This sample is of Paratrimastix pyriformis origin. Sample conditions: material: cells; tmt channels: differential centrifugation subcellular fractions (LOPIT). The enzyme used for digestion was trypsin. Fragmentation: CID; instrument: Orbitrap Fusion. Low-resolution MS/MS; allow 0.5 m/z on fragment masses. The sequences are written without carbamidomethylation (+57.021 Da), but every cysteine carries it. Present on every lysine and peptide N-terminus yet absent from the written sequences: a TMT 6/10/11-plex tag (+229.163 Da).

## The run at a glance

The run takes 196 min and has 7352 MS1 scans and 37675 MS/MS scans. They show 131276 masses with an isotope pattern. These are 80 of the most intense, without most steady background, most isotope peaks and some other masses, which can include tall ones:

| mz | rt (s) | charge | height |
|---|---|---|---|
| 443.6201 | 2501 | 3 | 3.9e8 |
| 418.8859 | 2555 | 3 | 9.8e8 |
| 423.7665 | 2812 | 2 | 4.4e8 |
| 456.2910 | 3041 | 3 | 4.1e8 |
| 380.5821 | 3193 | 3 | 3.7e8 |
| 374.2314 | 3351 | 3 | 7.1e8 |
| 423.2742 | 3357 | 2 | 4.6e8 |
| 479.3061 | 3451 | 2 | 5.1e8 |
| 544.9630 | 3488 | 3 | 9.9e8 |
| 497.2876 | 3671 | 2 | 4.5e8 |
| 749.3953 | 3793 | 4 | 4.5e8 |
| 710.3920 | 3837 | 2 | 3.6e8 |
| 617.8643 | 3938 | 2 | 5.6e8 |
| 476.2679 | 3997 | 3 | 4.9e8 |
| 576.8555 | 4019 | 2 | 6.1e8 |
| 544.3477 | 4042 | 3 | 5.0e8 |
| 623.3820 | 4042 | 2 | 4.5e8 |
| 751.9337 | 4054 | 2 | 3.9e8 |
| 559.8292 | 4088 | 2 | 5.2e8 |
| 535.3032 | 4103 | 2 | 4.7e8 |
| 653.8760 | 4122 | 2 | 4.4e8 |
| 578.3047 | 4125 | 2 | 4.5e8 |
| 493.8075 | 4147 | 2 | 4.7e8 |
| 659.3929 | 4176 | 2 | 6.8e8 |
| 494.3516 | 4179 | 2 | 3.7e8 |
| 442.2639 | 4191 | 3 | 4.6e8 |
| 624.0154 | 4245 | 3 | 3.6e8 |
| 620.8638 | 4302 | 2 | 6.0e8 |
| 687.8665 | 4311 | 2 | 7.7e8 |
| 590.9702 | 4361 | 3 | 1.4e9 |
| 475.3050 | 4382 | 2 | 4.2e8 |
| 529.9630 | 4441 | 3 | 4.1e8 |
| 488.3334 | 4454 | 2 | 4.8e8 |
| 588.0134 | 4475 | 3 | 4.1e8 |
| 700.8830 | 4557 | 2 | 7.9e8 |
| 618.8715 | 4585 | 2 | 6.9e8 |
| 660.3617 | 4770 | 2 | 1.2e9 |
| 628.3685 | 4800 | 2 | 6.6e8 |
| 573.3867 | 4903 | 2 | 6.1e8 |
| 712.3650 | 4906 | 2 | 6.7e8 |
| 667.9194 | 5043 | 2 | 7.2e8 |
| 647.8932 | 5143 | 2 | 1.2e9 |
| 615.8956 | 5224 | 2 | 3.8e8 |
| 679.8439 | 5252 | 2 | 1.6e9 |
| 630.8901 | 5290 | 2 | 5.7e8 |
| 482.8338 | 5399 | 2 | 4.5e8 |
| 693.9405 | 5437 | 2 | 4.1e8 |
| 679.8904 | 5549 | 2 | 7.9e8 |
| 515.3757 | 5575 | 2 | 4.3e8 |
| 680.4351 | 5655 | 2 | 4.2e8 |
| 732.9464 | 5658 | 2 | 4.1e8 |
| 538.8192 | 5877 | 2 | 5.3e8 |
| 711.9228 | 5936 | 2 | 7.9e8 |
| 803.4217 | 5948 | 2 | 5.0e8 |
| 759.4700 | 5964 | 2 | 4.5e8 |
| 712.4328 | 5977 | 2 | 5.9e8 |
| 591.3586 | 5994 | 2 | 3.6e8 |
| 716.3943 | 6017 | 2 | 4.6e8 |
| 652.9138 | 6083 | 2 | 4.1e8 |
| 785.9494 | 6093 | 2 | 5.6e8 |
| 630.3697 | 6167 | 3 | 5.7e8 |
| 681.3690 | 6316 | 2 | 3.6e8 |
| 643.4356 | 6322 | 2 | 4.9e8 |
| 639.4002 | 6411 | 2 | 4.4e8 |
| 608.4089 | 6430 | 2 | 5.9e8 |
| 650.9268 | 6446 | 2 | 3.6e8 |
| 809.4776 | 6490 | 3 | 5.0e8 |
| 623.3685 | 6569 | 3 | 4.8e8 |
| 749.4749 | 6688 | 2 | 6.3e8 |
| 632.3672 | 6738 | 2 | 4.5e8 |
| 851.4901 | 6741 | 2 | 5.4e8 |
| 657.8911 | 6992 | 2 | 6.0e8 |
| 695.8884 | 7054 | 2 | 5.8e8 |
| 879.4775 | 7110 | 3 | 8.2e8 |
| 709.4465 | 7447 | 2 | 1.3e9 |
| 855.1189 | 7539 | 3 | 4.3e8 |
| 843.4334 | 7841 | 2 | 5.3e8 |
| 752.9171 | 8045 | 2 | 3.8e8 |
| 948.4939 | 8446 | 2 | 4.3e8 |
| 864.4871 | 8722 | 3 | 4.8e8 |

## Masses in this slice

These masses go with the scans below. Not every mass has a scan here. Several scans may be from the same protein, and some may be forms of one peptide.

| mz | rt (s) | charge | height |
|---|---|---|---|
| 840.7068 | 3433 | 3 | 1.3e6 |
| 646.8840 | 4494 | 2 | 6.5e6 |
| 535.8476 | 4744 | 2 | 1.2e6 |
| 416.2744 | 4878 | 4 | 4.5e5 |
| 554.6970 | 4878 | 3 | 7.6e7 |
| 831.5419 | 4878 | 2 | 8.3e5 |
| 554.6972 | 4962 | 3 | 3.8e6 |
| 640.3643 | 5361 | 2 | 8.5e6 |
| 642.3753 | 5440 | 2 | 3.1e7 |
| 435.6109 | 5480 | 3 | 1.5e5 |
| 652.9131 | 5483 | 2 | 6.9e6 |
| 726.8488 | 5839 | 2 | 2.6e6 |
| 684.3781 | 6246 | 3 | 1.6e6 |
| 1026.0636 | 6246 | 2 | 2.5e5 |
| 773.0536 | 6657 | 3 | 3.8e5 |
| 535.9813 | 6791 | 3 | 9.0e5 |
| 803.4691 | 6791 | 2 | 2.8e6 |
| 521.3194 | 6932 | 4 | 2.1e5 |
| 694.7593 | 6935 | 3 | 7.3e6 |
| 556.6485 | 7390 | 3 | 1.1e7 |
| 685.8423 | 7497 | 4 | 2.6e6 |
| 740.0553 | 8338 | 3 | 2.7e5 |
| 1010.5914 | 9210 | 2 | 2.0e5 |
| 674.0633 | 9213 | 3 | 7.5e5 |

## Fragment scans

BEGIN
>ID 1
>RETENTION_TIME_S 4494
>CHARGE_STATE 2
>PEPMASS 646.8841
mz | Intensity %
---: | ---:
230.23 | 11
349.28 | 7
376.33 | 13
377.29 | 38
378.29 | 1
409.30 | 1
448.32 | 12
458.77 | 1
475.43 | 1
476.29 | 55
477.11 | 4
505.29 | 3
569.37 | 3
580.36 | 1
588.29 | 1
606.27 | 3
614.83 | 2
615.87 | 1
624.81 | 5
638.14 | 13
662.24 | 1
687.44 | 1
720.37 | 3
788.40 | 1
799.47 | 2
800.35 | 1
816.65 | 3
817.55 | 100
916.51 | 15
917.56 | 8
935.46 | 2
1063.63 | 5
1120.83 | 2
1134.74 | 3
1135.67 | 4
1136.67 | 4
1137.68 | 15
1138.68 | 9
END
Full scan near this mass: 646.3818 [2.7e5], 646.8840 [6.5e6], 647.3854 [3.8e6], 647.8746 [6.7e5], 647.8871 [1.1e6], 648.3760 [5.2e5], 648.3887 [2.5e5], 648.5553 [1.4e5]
Peak labels: 376.33 [y1]; 505.29 [y2]; 606.27 [y3]; 720.37 [y4]; 817.55 [y5]; 916.51 [y6]; 377.29 [b1]; 476.29 [b2]; 687.44 [b4]; 788.40 [b5]; 349.28 [a1]; 448.32 [a2]; 638.14 [precursor-18^2+]; 378.29 [b1 13C]; 477.11 [b2 13C]
Peptide: FVPNTEK
Probability correct: 99%
Protein: dynamin GTPase (PAPYR_3413, A0ABQ8UNK2)

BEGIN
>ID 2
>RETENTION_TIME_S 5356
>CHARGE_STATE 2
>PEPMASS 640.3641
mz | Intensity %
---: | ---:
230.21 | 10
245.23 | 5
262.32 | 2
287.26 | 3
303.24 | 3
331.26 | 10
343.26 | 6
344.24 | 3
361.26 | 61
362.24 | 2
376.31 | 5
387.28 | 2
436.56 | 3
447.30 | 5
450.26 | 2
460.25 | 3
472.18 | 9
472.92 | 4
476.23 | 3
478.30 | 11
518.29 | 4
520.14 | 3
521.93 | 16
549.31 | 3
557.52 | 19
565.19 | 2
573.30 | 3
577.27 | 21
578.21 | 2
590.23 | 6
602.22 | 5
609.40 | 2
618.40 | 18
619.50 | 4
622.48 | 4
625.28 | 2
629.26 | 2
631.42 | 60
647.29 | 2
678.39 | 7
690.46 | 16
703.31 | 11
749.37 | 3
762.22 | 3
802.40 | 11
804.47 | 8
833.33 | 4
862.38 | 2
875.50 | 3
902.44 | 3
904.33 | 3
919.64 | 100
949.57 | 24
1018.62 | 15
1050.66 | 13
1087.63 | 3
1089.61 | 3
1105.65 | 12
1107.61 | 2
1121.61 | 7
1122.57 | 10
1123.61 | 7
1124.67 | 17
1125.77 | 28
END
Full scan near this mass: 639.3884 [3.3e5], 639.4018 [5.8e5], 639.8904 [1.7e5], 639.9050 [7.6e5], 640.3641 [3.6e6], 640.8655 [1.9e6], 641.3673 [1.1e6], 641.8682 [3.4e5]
Peak labels: 262.32 [y2]; 361.26 [y3]; 476.23 [y4]; 590.23 [y5]; 703.31 [y6]; 802.40 [y7]; 949.57 [y8]; 331.26 [b1]; 478.30 [b2]; 577.27 [b3]; 690.46 [b4]; 804.47 [b5]; 919.64 [b6]; 1018.62 [b7]; 1105.65 [b8]; 245.23 [y2-17]; 573.30 [y5-17]; 460.25 [b2-18]; 902.44 [b6-17]; 1087.63 [b8-18]; 303.24 [a1]; 450.26 [a2]; 549.31 [a3]; 631.42 [precursor-18^2+]; 362.24 [y3 13C]; 578.21 [b3 13C]
Peptide: TFVLNDVSR
Probability correct: 99%
Protein: Large subunit ribosomal protein L38e (PAPYR_7711, A0ABQ8UC90)

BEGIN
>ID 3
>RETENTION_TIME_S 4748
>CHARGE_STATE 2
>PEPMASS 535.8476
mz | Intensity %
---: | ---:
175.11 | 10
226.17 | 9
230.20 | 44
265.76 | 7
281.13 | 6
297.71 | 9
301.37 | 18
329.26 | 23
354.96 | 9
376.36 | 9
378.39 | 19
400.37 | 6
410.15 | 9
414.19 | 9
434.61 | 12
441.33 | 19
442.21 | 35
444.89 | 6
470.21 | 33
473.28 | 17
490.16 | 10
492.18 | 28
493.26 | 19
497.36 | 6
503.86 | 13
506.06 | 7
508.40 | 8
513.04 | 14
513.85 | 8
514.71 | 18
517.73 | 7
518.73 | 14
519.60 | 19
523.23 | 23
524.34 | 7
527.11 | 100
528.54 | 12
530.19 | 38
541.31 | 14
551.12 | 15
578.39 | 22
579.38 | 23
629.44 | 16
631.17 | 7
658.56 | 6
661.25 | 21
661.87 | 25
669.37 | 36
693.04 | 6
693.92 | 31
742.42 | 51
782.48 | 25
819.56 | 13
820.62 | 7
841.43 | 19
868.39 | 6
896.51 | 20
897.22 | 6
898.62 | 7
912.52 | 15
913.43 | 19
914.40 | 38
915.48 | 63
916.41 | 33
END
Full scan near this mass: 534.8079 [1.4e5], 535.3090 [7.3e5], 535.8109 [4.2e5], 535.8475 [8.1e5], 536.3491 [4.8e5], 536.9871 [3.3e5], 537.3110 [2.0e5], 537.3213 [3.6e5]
Peak labels: 175.11 [y1]; 530.19 [y4]; 265.76 [y4^2+]; 629.44 [y5]; 742.42 [y6]; 329.26 [b1]; 442.21 [b2]; 541.31 [b3]; 669.37 [b4]; 782.48 [b5]; 896.51 [b6]; 523.23 [b3-18]; 414.19 [a2]; 527.11 [precursor-18^2+]
Peptide: VIVQLNR
Probability correct: 85%
Protein: Ribonuclease H2 subunit B (PAPYR_6949, A0ABQ8UE74)

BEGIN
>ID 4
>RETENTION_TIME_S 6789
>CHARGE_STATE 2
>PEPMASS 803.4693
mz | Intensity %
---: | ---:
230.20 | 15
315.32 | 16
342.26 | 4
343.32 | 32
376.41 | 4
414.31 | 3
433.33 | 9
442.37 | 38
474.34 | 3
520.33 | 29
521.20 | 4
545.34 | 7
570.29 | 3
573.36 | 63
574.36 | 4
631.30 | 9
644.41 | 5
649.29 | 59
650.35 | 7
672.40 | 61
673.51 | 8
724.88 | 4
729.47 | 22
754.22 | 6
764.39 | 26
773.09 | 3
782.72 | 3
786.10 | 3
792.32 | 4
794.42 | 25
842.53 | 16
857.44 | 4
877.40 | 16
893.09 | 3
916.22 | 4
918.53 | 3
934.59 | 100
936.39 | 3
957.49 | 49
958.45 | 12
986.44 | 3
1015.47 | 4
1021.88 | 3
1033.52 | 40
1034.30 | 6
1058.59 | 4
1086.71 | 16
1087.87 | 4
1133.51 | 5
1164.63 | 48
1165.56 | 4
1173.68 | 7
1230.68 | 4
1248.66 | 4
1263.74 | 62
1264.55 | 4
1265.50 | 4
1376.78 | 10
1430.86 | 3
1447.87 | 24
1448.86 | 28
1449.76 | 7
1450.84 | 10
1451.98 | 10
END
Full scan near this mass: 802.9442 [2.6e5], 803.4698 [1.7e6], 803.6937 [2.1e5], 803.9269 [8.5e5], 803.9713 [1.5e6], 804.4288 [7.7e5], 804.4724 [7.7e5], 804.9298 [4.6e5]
Peak labels: 376.41 [y1]; 433.33 [y2]; 520.33 [y3]; 649.29 [y4]; 764.39 [y5]; 877.40 [y6]; 934.59 [y7]; 1033.52 [y8]; 1164.63 [y9]; 1263.74 [y10]; 343.32 [b1]; 442.37 [b2]; 573.36 [b3]; 672.40 [b4]; 729.47 [b5]; 842.53 [b6]; 957.49 [b7]; 1086.71 [b8]; 1173.68 [b9]; 1230.68 [b10]; 631.30 [y4-18]; 1015.47 [y8-18]; 315.32 [a1]; 414.31 [a2]; 545.34 [a3]; 644.41 [a4]; 1058.59 [a8]; 794.42 [precursor-18^2+]; 521.20 [y3 13C]; 574.36 [b3 13C]; 650.35 [y4 13C]; 673.51 [b4 13C]; 958.45 [b7 13C]; 1087.87 [b8 13C]; 1165.56 [y9 13C]; 1264.55 [y10 13C]
Peptide: IVMVGLDESGK
Probability correct: 99%
Protein: ADP-ribosylation factor 1 (PAPYR_5958, A0ABQ8UJ82)

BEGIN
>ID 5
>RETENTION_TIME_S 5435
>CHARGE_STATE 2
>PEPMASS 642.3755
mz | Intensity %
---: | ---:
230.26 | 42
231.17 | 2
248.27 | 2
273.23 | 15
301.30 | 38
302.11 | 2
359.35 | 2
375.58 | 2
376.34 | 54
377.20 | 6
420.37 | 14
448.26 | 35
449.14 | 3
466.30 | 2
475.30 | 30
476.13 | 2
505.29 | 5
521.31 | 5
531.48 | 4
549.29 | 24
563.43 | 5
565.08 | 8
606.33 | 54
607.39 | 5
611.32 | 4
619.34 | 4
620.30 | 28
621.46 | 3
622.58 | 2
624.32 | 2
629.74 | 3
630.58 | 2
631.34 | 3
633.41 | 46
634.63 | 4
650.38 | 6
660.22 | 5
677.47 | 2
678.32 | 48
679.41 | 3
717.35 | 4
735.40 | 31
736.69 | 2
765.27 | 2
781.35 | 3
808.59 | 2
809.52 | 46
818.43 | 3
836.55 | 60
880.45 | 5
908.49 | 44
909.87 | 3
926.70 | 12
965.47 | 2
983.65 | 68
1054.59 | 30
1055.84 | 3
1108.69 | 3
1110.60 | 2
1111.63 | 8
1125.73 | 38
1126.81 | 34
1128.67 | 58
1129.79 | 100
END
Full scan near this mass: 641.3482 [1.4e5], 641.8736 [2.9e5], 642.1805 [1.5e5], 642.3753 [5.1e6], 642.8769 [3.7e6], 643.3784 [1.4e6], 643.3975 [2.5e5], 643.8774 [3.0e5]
Peak labels: 376.34 [y1]; 475.30 [y2]; 606.33 [y3]; 735.40 [y4]; 836.55 [y5]; 983.65 [y6]; 301.30 [b1]; 448.26 [b2]; 549.29 [b3]; 678.32 [b4]; 809.52 [b5]; 908.49 [b6]; 717.35 [y4-18]; 818.43 [y5-18]; 531.48 [b3-18]; 660.22 [b4-18]; 273.23 [a1]; 420.37 [a2]; 521.31 [a3]; 650.38 [a4]; 781.35 [a5]; 880.45 [a6]; 633.41 [precursor-18^2+]; 377.20 [y1 13C]; 449.14 [b2 13C]; 476.13 [y2 13C]; 607.39 [y3 13C]; 679.41 [b4 13C]
Peptide: AFTEMVK
Probability correct: 99%
Protein: Large subunit ribosomal protein L38e (PAPYR_7711, A0ABQ8UC90)

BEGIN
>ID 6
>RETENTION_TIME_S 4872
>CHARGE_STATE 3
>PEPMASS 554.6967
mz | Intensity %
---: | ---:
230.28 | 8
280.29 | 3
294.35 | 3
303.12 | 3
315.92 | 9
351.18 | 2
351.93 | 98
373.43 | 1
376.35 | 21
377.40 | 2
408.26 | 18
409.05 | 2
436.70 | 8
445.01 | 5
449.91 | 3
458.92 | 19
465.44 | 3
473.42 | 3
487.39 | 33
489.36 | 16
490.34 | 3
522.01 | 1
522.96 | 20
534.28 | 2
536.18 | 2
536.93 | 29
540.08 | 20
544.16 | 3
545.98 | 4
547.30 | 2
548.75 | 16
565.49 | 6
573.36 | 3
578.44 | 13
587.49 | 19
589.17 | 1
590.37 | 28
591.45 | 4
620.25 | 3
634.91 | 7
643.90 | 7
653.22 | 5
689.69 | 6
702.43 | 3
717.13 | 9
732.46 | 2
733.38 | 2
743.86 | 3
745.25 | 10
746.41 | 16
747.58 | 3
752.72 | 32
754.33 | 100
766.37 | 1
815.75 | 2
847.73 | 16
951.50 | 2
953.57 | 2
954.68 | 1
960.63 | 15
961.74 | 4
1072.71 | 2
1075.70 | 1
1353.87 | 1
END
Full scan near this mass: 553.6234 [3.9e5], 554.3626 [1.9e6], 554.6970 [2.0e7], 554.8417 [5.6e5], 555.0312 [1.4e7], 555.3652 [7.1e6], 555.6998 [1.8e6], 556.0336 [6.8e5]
Peak labels: 376.35 [y1]; 489.36 [y2]; 590.37 [y3]; 746.41 [y5]; 847.73 [y6]; 960.63 [y7]; 1075.70 [y8]; 294.35 [b1^2+]; 702.43 [b2]; 351.93 [b2^2+]; 408.26 [b3^2+]; 458.92 [b4^2+]; 487.39 [b5^2+]; 1072.71 [b6]; 536.93 [b6^2+]; 643.90 [b8^2+]; 573.36 [y3-17]; 449.91 [b4-18^2+]; 578.44 [b7-18^2+]; 634.91 [b8-18^2+]; 587.49 [b1 or b7^2+]; 548.75 [precursor-18^3+]; 377.40 [y1 13C]; 490.34 [y2 13C]; 591.45 [y3 13C]; 747.58 [y5 13C]; 961.74 [y7 13C]
Peptide: KDITGVTIK
Probability correct: 99%
Protein: Large subunit ribosomal protein L38e (PAPYR_7711, A0ABQ8UC90)

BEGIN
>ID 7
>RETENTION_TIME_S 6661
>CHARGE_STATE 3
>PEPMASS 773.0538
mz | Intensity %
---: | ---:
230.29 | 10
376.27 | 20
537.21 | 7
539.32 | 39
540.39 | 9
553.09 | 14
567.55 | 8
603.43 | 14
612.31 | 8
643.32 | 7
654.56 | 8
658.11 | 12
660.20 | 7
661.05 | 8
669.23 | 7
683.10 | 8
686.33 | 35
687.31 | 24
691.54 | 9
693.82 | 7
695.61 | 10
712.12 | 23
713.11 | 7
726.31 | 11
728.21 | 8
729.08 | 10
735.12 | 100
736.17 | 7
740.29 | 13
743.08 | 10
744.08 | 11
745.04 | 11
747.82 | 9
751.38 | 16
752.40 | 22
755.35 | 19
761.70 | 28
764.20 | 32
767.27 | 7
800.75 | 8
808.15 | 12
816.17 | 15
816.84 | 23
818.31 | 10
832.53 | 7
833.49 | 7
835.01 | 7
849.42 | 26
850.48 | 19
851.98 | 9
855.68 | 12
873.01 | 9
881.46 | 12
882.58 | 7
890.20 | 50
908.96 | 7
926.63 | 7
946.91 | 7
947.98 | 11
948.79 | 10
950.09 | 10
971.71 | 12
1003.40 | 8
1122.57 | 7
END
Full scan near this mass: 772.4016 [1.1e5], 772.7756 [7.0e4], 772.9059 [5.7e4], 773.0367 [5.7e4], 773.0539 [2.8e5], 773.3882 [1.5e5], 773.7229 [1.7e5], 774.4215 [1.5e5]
Peak labels: 376.27 [y1]; 539.32 [y2]; 686.33 [y3]; 1122.57 [b8]; 612.31 [b9^2+]; 816.84 [b12^2+]; 890.20 [b13^2+]; 971.71 [b14^2+]; 832.53 [y4-17]; 603.43 [b9-18^2+]; 735.12 [y10^2+ or b11^2+]; 849.42 [y4 or b5]; 767.27 [precursor-18^3+]; 540.39 [y2 13C]
Peptide: VVCCTTTATNMYFYK
Probability correct: 90%
Protein: Cation/H+ exchanger protein 1 (PAPYR_9702, A0ABQ8U7P9)

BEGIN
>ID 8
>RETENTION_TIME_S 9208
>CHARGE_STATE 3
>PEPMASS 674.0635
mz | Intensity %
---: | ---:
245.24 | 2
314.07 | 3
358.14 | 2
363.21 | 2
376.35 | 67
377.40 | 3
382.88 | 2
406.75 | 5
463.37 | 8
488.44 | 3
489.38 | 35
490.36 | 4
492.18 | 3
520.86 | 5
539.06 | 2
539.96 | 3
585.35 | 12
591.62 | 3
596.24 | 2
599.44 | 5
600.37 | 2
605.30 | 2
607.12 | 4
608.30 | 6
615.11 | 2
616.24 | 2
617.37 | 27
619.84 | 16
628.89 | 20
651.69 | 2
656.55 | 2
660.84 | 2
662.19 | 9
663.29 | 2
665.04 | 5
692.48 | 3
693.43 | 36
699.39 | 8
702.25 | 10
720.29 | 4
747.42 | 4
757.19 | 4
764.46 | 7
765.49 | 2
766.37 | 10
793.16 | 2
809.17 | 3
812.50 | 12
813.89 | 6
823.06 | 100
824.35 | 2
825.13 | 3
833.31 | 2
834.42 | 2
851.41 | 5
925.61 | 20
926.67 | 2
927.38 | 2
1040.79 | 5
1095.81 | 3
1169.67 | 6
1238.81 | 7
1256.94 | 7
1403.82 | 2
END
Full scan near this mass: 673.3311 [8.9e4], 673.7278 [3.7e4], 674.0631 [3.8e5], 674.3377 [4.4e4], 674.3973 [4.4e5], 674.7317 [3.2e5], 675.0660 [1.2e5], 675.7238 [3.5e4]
Peak labels: 376.35 [y1]; 489.38 [y2]; 245.24 [y2^2+]; 617.37 [y3]; 764.46 [y4]; 851.41 [y5]; 699.39 [b4]; 812.50 [b5]; 925.61 [b6]; 463.37 [b6^2+]; 520.86 [b7^2+]; 1169.67 [b8]; 585.35 [b8^2+]; 628.89 [b9^2+]; 1403.82 [b10]; 702.25 [b10^2+]; 823.06 [b12^2+]; 599.44 [y3-18]; 747.42 [y4-17]; 619.84 [b9-18^2+]; 693.43 [b10-18^2+]; 377.40 [y1 13C]; 490.36 [y2 13C]; 600.37 [y3-18 13C]; 765.49 [y4 13C]; 926.67 [b6 13C]
Peptide: LENILLDESFQLK
Probability correct: 99%
Protein: Ribonuclease H2 subunit B (PAPYR_6949, A0ABQ8UE74)

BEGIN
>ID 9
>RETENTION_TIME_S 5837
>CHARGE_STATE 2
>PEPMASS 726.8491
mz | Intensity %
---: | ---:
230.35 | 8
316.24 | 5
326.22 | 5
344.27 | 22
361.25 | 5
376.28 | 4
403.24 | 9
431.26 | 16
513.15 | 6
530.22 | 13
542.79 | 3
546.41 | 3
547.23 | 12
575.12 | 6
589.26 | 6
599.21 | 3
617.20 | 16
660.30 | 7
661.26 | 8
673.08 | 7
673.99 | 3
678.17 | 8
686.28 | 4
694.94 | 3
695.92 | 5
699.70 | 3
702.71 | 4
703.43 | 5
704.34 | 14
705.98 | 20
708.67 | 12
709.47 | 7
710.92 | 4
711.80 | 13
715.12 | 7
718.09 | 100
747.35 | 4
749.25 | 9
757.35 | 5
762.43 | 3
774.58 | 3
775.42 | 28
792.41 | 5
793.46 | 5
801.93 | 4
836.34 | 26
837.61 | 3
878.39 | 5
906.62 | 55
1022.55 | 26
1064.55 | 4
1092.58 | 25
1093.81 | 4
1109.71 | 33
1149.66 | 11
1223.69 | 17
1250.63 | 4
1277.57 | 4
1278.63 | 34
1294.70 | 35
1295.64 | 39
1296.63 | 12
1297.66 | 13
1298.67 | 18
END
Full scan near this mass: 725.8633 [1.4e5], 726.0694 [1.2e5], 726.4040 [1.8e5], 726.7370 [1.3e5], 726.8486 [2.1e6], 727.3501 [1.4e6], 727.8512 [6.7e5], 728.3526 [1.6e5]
Peak labels: 361.25 [y3]; 547.23 [y4]; 678.17 [y5]; 749.25 [y6]; 836.34 [y7]; 1022.55 [y8]; 1109.71 [y9]; 344.27 [b1]; 431.26 [b2]; 617.20 [b3]; 704.34 [b4]; 775.42 [b5]; 906.62 [b6]; 1092.58 [b7]; 1149.66 [b8]; 1278.63 [b9]; 530.22 [y4-17]; 660.30 [y5-18]; 661.26 [y5-17]; 599.21 [b3-18]; 686.28 [b4-18]; 757.35 [b5-18]; 316.24 [a1]; 403.24 [a2]; 589.26 [a3]; 747.35 [a5]; 878.39 [a6]; 1064.55 [a7]; 1250.63 [a9]; 718.09 [precursor-18^2+]
Peptide: NSWSAMWGER
Probability correct: 99%
Protein: Dipeptidyl peptidase 1 (PAPYR_3693, A0ABQ8UM83)

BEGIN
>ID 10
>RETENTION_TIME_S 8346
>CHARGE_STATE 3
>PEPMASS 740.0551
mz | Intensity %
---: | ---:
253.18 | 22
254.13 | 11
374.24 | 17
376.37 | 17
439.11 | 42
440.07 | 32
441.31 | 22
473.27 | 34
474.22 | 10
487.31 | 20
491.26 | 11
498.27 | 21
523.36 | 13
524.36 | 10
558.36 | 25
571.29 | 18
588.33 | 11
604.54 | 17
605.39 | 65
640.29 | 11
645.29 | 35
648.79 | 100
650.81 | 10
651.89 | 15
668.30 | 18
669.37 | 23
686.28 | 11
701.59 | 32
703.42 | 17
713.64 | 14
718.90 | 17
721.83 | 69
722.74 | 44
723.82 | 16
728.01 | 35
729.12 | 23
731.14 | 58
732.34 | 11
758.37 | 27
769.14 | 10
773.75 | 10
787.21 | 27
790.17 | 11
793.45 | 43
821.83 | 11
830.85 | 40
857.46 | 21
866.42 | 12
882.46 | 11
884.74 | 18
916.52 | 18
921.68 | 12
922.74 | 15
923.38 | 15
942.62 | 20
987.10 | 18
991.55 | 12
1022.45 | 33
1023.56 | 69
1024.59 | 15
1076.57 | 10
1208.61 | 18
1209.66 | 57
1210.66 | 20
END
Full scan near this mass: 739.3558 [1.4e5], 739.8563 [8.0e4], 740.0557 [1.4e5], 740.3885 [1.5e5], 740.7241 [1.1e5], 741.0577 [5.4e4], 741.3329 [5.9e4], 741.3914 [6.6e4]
Peak labels: 374.24 [y3]; 487.31 [y4]; 558.36 [y5]; 645.29 [y6]; 758.37 [y7]; 916.52 [y9]; 1076.57 [y10]; 790.17 [y14^2+]; 640.29 [b4]; 882.46 [b6]; 498.27 [b7^2+]; 651.89 [b9^2+]; 731.14 [b11^2+]; 787.21 [b12^2+]; 830.85 [b13^2+]; 866.42 [b14^2+]; 923.38 [b15^2+]; 987.10 [b16^2+]; 1022.45 [b17^2+]; 686.28 [b10-18^2+]; 721.83 [b11-18^2+]; 821.83 [b13-18^2+]; 857.46 [b14-18^2+]
Peptide: HTDGLELFCSAISALQAR
Probability correct: 99%
Protein: Uncharacterized protein (PAPYR_4159, A0ABQ8UP12)

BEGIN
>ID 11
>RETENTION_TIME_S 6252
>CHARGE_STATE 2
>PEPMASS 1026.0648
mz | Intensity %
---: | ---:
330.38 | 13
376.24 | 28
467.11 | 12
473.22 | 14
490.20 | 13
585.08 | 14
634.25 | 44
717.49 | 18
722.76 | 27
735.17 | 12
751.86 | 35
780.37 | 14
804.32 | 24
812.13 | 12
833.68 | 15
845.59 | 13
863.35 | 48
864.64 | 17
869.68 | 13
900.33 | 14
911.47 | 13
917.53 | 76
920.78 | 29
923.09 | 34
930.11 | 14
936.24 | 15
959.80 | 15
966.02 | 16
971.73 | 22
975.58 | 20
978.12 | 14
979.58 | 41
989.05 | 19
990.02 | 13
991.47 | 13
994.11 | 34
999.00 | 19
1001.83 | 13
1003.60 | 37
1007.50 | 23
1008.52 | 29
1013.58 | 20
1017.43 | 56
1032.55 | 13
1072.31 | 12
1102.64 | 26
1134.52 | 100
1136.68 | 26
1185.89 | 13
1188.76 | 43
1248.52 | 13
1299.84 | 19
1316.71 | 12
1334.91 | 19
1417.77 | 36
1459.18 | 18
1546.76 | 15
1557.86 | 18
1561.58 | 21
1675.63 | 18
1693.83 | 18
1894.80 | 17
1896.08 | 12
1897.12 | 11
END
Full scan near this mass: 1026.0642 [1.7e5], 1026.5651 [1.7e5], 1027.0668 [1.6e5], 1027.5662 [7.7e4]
Peak labels: 376.24 [y1]; 490.20 [y2]; 717.49 [y4]; 804.32 [y5]; 917.53 [y6]; 1032.55 [y7]; 1188.76 [y9]; 1316.71 [y10]; 1417.77 [y11]; 1546.76 [y12]; 1693.83 [y13]; 634.25 [b3]; 735.17 [b4]; 863.35 [b5]; 1134.52 [b8]; 1561.58 [b12]; 1675.63 [b13]; 473.22 [y2-17]; 845.59 [b5-18]; 330.38 [a1]; 991.47 [a7]; 1017.43 [precursor-18^2+]
Peptide: QFETQGVDLSNINK
Probability correct: 99%
Protein: Uncharacterized protein (PAPYR_4159, A0ABQ8UP12)

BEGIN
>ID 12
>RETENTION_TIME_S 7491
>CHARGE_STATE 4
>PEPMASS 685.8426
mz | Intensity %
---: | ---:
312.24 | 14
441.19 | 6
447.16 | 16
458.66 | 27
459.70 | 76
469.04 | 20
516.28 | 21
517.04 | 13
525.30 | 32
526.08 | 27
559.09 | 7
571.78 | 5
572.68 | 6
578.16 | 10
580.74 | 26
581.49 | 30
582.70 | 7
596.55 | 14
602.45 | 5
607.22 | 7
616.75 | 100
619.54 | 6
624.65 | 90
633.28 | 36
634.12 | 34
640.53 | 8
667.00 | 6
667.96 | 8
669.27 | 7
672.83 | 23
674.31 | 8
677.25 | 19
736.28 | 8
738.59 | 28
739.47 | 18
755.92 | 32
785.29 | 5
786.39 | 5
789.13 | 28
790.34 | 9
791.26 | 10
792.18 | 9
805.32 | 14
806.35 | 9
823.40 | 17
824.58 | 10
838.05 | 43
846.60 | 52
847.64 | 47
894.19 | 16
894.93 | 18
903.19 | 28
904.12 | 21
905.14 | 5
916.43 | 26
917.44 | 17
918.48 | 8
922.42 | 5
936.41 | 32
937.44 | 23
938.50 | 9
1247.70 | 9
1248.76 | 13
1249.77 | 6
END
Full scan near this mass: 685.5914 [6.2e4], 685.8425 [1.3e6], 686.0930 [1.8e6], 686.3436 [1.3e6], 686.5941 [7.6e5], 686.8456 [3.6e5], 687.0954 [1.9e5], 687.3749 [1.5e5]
Peak labels: 312.24 [y2]; 441.19 [y3]; 578.16 [y4]; 916.43 [y7]; 458.66 [y7^2+]; 516.28 [y8^2+]; 580.74 [y9^2+]; 616.75 [y10^2+]; 738.59 [y12^2+]; 789.13 [y13^2+]; 846.60 [y14^2+]; 903.19 [y15^2+]; 602.45 [y15^3+]; 669.27 [y17^3+]; 736.28 [b4]; 823.40 [b5]; 936.41 [b6]; 525.30 [b7^2+]; 633.28 [b9^2+]; 791.26 [b12^2+]; 674.31 [y5-17]; 672.83 [y11-18^2+]; 805.32 [b5-18]; 1247.70 [b9-18]; 806.35 [b5-18 13C]; 824.58 [b5 13C]; 917.44 [y7 13C]; 937.44 [b6 13C]
Peptide: VYDESLLDTIMAEDPQIHEHR
Probability correct: 99%
Protein: dynamin GTPase (PAPYR_3413, A0ABQ8UNK2)

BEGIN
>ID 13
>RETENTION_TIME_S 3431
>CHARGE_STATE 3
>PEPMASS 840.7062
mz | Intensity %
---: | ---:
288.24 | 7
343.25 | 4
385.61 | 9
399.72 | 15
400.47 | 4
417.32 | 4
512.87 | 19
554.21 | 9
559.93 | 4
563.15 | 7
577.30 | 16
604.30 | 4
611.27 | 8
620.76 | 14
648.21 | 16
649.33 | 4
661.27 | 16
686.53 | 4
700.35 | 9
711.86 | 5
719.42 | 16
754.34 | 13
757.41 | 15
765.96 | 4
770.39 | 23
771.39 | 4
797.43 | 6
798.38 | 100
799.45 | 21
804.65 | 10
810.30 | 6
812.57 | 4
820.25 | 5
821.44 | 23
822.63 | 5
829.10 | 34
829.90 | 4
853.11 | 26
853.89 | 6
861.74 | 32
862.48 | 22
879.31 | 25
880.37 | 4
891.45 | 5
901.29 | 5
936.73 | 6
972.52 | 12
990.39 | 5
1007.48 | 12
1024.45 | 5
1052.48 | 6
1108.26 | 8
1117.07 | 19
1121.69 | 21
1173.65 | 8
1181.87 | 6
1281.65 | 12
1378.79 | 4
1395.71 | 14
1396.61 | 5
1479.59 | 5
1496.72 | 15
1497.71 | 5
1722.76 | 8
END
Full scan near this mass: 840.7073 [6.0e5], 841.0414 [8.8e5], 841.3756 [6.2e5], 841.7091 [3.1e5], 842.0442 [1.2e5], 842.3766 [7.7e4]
Peak labels: 288.24 [y2]; 417.32 [y3]; 577.30 [y4]; 648.21 [y5]; 719.42 [y6]; 879.31 [y7]; 1007.48 [y8]; 1121.69 [y9]; 1281.65 [y10]; 1395.71 [y11]; 1496.72 [y12]; 1722.76 [y14]; 861.74 [y14^2+]; 343.25 [b1]; 604.30 [b3]; 661.27 [b4]; 798.38 [b5]; 399.72 [b5^2+]; 1024.45 [b7]; 512.87 [b7^2+]; 700.35 [b10^2+]; 757.41 [b11^2+]; 821.44 [b12^2+]; 901.29 [b13^2+]; 972.52 [b15^2+]; 1052.48 [b16^2+]; 1117.07 [b17^2+]; 1173.65 [b18^2+]; 990.39 [y8-17]; 1479.59 [y12-17]; 853.11 [y14-18^2+]; 812.57 [b12-18^2+]; 1108.26 [b17-18^2+]; 770.39 [a5]; 620.76 [b9^2+ or y15^3+]; 649.33 [y5 13C]; 799.45 [b5 13C]; 880.37 [y7 13C]; 1396.61 [y11 13C]; 1497.71 [y12 13C]
Peptide: ITCGHPETNCNQCAACELR
Probability correct: 99%
Protein: ADP-ribosylation factor 1 (PAPYR_5958, A0ABQ8UJ82)

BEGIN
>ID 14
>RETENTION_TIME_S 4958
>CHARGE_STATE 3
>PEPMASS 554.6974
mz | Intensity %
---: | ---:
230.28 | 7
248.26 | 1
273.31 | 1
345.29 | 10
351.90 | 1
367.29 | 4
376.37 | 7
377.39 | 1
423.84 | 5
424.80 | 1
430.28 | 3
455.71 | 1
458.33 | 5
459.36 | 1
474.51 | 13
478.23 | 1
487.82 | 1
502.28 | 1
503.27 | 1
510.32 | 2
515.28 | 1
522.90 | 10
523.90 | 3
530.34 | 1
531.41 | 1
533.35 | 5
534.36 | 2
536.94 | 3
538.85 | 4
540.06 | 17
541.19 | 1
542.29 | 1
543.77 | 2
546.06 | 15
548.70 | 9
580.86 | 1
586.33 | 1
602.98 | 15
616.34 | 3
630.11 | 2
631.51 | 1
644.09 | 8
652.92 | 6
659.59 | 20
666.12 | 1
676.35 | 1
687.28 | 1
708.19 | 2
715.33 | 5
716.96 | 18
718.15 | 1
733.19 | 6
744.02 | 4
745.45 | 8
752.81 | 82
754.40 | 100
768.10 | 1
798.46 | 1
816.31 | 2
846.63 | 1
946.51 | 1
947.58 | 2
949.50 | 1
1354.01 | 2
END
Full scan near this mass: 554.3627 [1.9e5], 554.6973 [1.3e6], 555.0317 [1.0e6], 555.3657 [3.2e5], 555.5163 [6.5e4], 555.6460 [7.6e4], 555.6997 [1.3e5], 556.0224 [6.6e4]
Peak labels: 376.37 [y1]; 367.29 [y2^2+]; 423.84 [y3^2+]; 947.58 [y4]; 474.51 [y4^2+]; 602.98 [y7^2+]; 659.59 [y8^2+]; 345.29 [b1]; 458.33 [b2]; 616.34 [b4]; 715.33 [b5]; 816.31 [b6]; 644.09 [b8^2+]; 430.28 [a2]; 548.70 [precursor-18^3+]; 377.39 [y1 13C]; 459.36 [b2 13C]
Peptide: DITGVTIKK
Probability correct: 99%
Protein: Large subunit ribosomal protein L38e (PAPYR_7711, A0ABQ8UC90)

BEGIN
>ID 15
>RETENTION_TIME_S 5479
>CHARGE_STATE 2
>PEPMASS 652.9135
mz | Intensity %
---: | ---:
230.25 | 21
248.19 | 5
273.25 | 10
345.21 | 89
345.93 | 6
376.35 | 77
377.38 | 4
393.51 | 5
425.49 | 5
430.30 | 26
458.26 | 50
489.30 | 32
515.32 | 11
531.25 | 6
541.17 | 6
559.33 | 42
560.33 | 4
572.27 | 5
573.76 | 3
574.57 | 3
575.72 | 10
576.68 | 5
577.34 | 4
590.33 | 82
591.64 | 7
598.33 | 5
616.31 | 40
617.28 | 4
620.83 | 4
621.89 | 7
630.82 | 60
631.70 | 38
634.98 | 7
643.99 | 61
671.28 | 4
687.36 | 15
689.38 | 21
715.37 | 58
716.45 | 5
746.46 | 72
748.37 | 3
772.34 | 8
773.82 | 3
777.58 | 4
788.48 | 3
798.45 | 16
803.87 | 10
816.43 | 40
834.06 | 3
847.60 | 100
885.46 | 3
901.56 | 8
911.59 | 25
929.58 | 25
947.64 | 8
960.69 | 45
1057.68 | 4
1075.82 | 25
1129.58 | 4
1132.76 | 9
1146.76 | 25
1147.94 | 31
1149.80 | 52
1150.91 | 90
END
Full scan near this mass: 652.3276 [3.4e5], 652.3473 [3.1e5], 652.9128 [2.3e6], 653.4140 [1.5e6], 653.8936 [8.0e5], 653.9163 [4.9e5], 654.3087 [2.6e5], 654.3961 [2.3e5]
Compared with scan 6, this peptide measures about 357.26 Da lighter. Recurring here: that scan's y1, y2, y3, y5, y6 and y7. Shifted by that mass: that scan's b2 to 345.21 (b1 here), b6 to 715.37 (b5 here).
Peak labels: 376.35 [y1]; 489.30 [y2]; 590.33 [y3]; 689.38 [y4]; 746.46 [y5]; 847.60 [y6]; 960.69 [y7]; 345.21 [b1]; 458.26 [b2]; 559.33 [b3]; 616.31 [b4]; 715.37 [b5]; 816.43 [b6]; 929.58 [b7]; 598.33 [b4-18]; 798.45 [b6-18]; 911.59 [b7-18]; 430.30 [a2]; 531.25 [a3]; 687.36 [a5]; 788.48 [a6]; 901.56 [a7]; 643.99 [precursor-18^2+]; 377.38 [y1 13C]; 560.33 [b3 13C]; 617.28 [b4 13C]; 716.45 [b5 13C]
Peptide: DITGVTIK
Probability correct: 99%
Protein: Large subunit ribosomal protein L38e (PAPYR_7711, A0ABQ8UC90)

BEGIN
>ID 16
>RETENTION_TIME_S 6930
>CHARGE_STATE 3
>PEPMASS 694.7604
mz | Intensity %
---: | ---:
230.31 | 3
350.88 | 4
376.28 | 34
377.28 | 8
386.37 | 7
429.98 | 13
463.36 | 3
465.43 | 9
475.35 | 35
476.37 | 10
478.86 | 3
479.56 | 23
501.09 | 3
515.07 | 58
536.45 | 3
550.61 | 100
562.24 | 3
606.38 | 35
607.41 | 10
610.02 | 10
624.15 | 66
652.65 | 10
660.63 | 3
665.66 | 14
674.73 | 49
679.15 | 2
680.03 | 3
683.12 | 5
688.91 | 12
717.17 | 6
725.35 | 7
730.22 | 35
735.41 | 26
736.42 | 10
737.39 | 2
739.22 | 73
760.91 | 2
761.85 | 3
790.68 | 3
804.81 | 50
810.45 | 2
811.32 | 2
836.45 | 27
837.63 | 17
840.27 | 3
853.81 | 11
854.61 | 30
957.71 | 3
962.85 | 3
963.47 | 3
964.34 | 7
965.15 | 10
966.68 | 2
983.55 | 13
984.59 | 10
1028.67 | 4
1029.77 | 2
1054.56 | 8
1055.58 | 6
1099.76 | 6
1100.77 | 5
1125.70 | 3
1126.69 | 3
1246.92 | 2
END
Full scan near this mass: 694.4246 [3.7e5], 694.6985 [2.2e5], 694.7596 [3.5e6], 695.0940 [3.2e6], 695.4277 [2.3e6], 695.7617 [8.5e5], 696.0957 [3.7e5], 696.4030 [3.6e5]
Against scan 5, this peptide measures about 798.52 Da heavier. The peaks in common include that scan's y1, y2, y3, y4, y5 and y6. Shifted by that mass: scan 5's b1 to 1099.76 (b7 here), b2 to 1246.92 (b8 here).
Peak labels: 376.28 [y1]; 475.35 [y2]; 606.38 [y3]; 735.41 [y4]; 836.45 [y5]; 983.55 [y6]; 1054.56 [y7]; 1125.70 [y8]; 350.88 [b2^2+]; 386.37 [b3^2+]; 429.98 [b4^2+]; 957.71 [b5]; 479.56 [b5^2+]; 1028.67 [b6]; 515.07 [b6^2+]; 1099.76 [b7]; 550.61 [b7^2+]; 1246.92 [b8]; 624.15 [b8^2+]; 674.73 [b9^2+]; 739.22 [b10^2+]; 804.81 [b11^2+]; 853.81 [b12^2+]; 665.66 [b9-18^2+]; 730.22 [b10-18^2+]; 688.91 [precursor-18^3+]; 377.28 [y1 13C]; 476.37 [y2 13C]; 607.41 [y3 13C]; 736.42 [y4 13C]; 837.63 [y5 13C]; 1029.77 [b6 13C]; 1100.77 [b7 13C]; 1126.69 [y8 13C]
Peptide: KIASVAAFTEMVK
Probability correct: 99%
Protein: Large subunit ribosomal protein L38e (PAPYR_7711, A0ABQ8UC90)

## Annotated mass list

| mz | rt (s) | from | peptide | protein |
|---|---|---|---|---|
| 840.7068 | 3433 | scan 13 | ITCGHPETNCNQCAACELR | ADP-ribosylation factor 1 (A0ABQ8UJ82) |
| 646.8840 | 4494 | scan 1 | FVPNTEK | dynamin GTPase (A0ABQ8UNK2) |
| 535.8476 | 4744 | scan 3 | VIVQLNR | Ribonuclease H2 subunit B (A0ABQ8UE74) |
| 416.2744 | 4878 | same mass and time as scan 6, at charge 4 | KDITGVTIK | Large subunit ribosomal protein L38e (A0ABQ8UC90) |
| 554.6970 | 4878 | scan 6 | KDITGVTIK | Large subunit ribosomal protein L38e (A0ABQ8UC90) |
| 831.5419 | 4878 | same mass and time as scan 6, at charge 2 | KDITGVTIK | Large subunit ribosomal protein L38e (A0ABQ8UC90) |
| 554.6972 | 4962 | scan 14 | DITGVTIKK | Large subunit ribosomal protein L38e (A0ABQ8UC90) |
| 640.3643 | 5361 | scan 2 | TFVLNDVSR | Large subunit ribosomal protein L38e (A0ABQ8UC90) |
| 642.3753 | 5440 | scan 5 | AFTEMVK | Large subunit ribosomal protein L38e (A0ABQ8UC90) |
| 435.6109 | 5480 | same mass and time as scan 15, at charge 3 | DITGVTIK | Large subunit ribosomal protein L38e (A0ABQ8UC90) |
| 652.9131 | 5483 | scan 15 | DITGVTIK | Large subunit ribosomal protein L38e (A0ABQ8UC90) |
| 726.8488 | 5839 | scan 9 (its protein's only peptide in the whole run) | NSWSAMWGER | Dipeptidyl peptidase 1 (A0ABQ8UM83) (rests on one peptide) |
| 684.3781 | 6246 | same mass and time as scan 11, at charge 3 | QFETQGVDLSNINK | Uncharacterized protein (A0ABQ8UP12) |
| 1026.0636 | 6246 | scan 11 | QFETQGVDLSNINK | Uncharacterized protein (A0ABQ8UP12) |
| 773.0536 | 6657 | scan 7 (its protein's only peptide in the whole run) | VVCCTTTATNMYFYK | Cation/H+ exchanger protein 1 (A0ABQ8U7P9) (rests on one peptide) |
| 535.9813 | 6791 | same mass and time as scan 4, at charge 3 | IVMVGLDESGK | ADP-ribosylation factor 1 (A0ABQ8UJ82) |
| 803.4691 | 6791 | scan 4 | IVMVGLDESGK | ADP-ribosylation factor 1 (A0ABQ8UJ82) |
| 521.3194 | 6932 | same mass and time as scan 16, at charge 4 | KIASVAAFTEMVK | Large subunit ribosomal protein L38e (A0ABQ8UC90) |
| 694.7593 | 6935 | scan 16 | KIASVAAFTEMVK | Large subunit ribosomal protein L38e (A0ABQ8UC90) |
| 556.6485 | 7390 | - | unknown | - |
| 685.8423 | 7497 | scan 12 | VYDESLLDTIMAEDPQIHEHR | dynamin GTPase (A0ABQ8UNK2) |
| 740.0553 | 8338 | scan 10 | HTDGLELFCSAISALQAR | Uncharacterized protein (A0ABQ8UP12) |
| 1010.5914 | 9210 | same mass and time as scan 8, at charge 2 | LENILLDESFQLK | Ribonuclease H2 subunit B (A0ABQ8UE74) |
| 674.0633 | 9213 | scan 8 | LENILLDESFQLK | Ribonuclease H2 subunit B (A0ABQ8UE74) |

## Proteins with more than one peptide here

- Scans 1 and 12: 2 peptides of dynamin GTPase (PAPYR_3413, A0ABQ8UNK2). These scans cover residues 568-574 and 788-808 of its 834 residues.
- Scans 2, 5, 6, 14, 15 and 16: 6 peptides of Large subunit ribosomal protein L38e (PAPYR_7711, A0ABQ8UC90). These scans cover residues 4-16, 18-27 and 44-52 of its 69 residues.
- Scans 3 and 8: 2 peptides of Ribonuclease H2 subunit B (PAPYR_6949, A0ABQ8UE74). These scans cover residues 703-715 and 1013-1019 of its 1064 residues.
- Scans 4 and 13: 2 peptides of ADP-ribosylation factor 1 (PAPYR_5958, A0ABQ8UJ82). These scans cover residues 20-30 and 99-117 of its 192 residues.
- Scans 10 and 11: 2 peptides of Uncharacterized protein (PAPYR_4159, A0ABQ8UP12). These scans cover residues 43-56 and 219-236 of its 762 residues.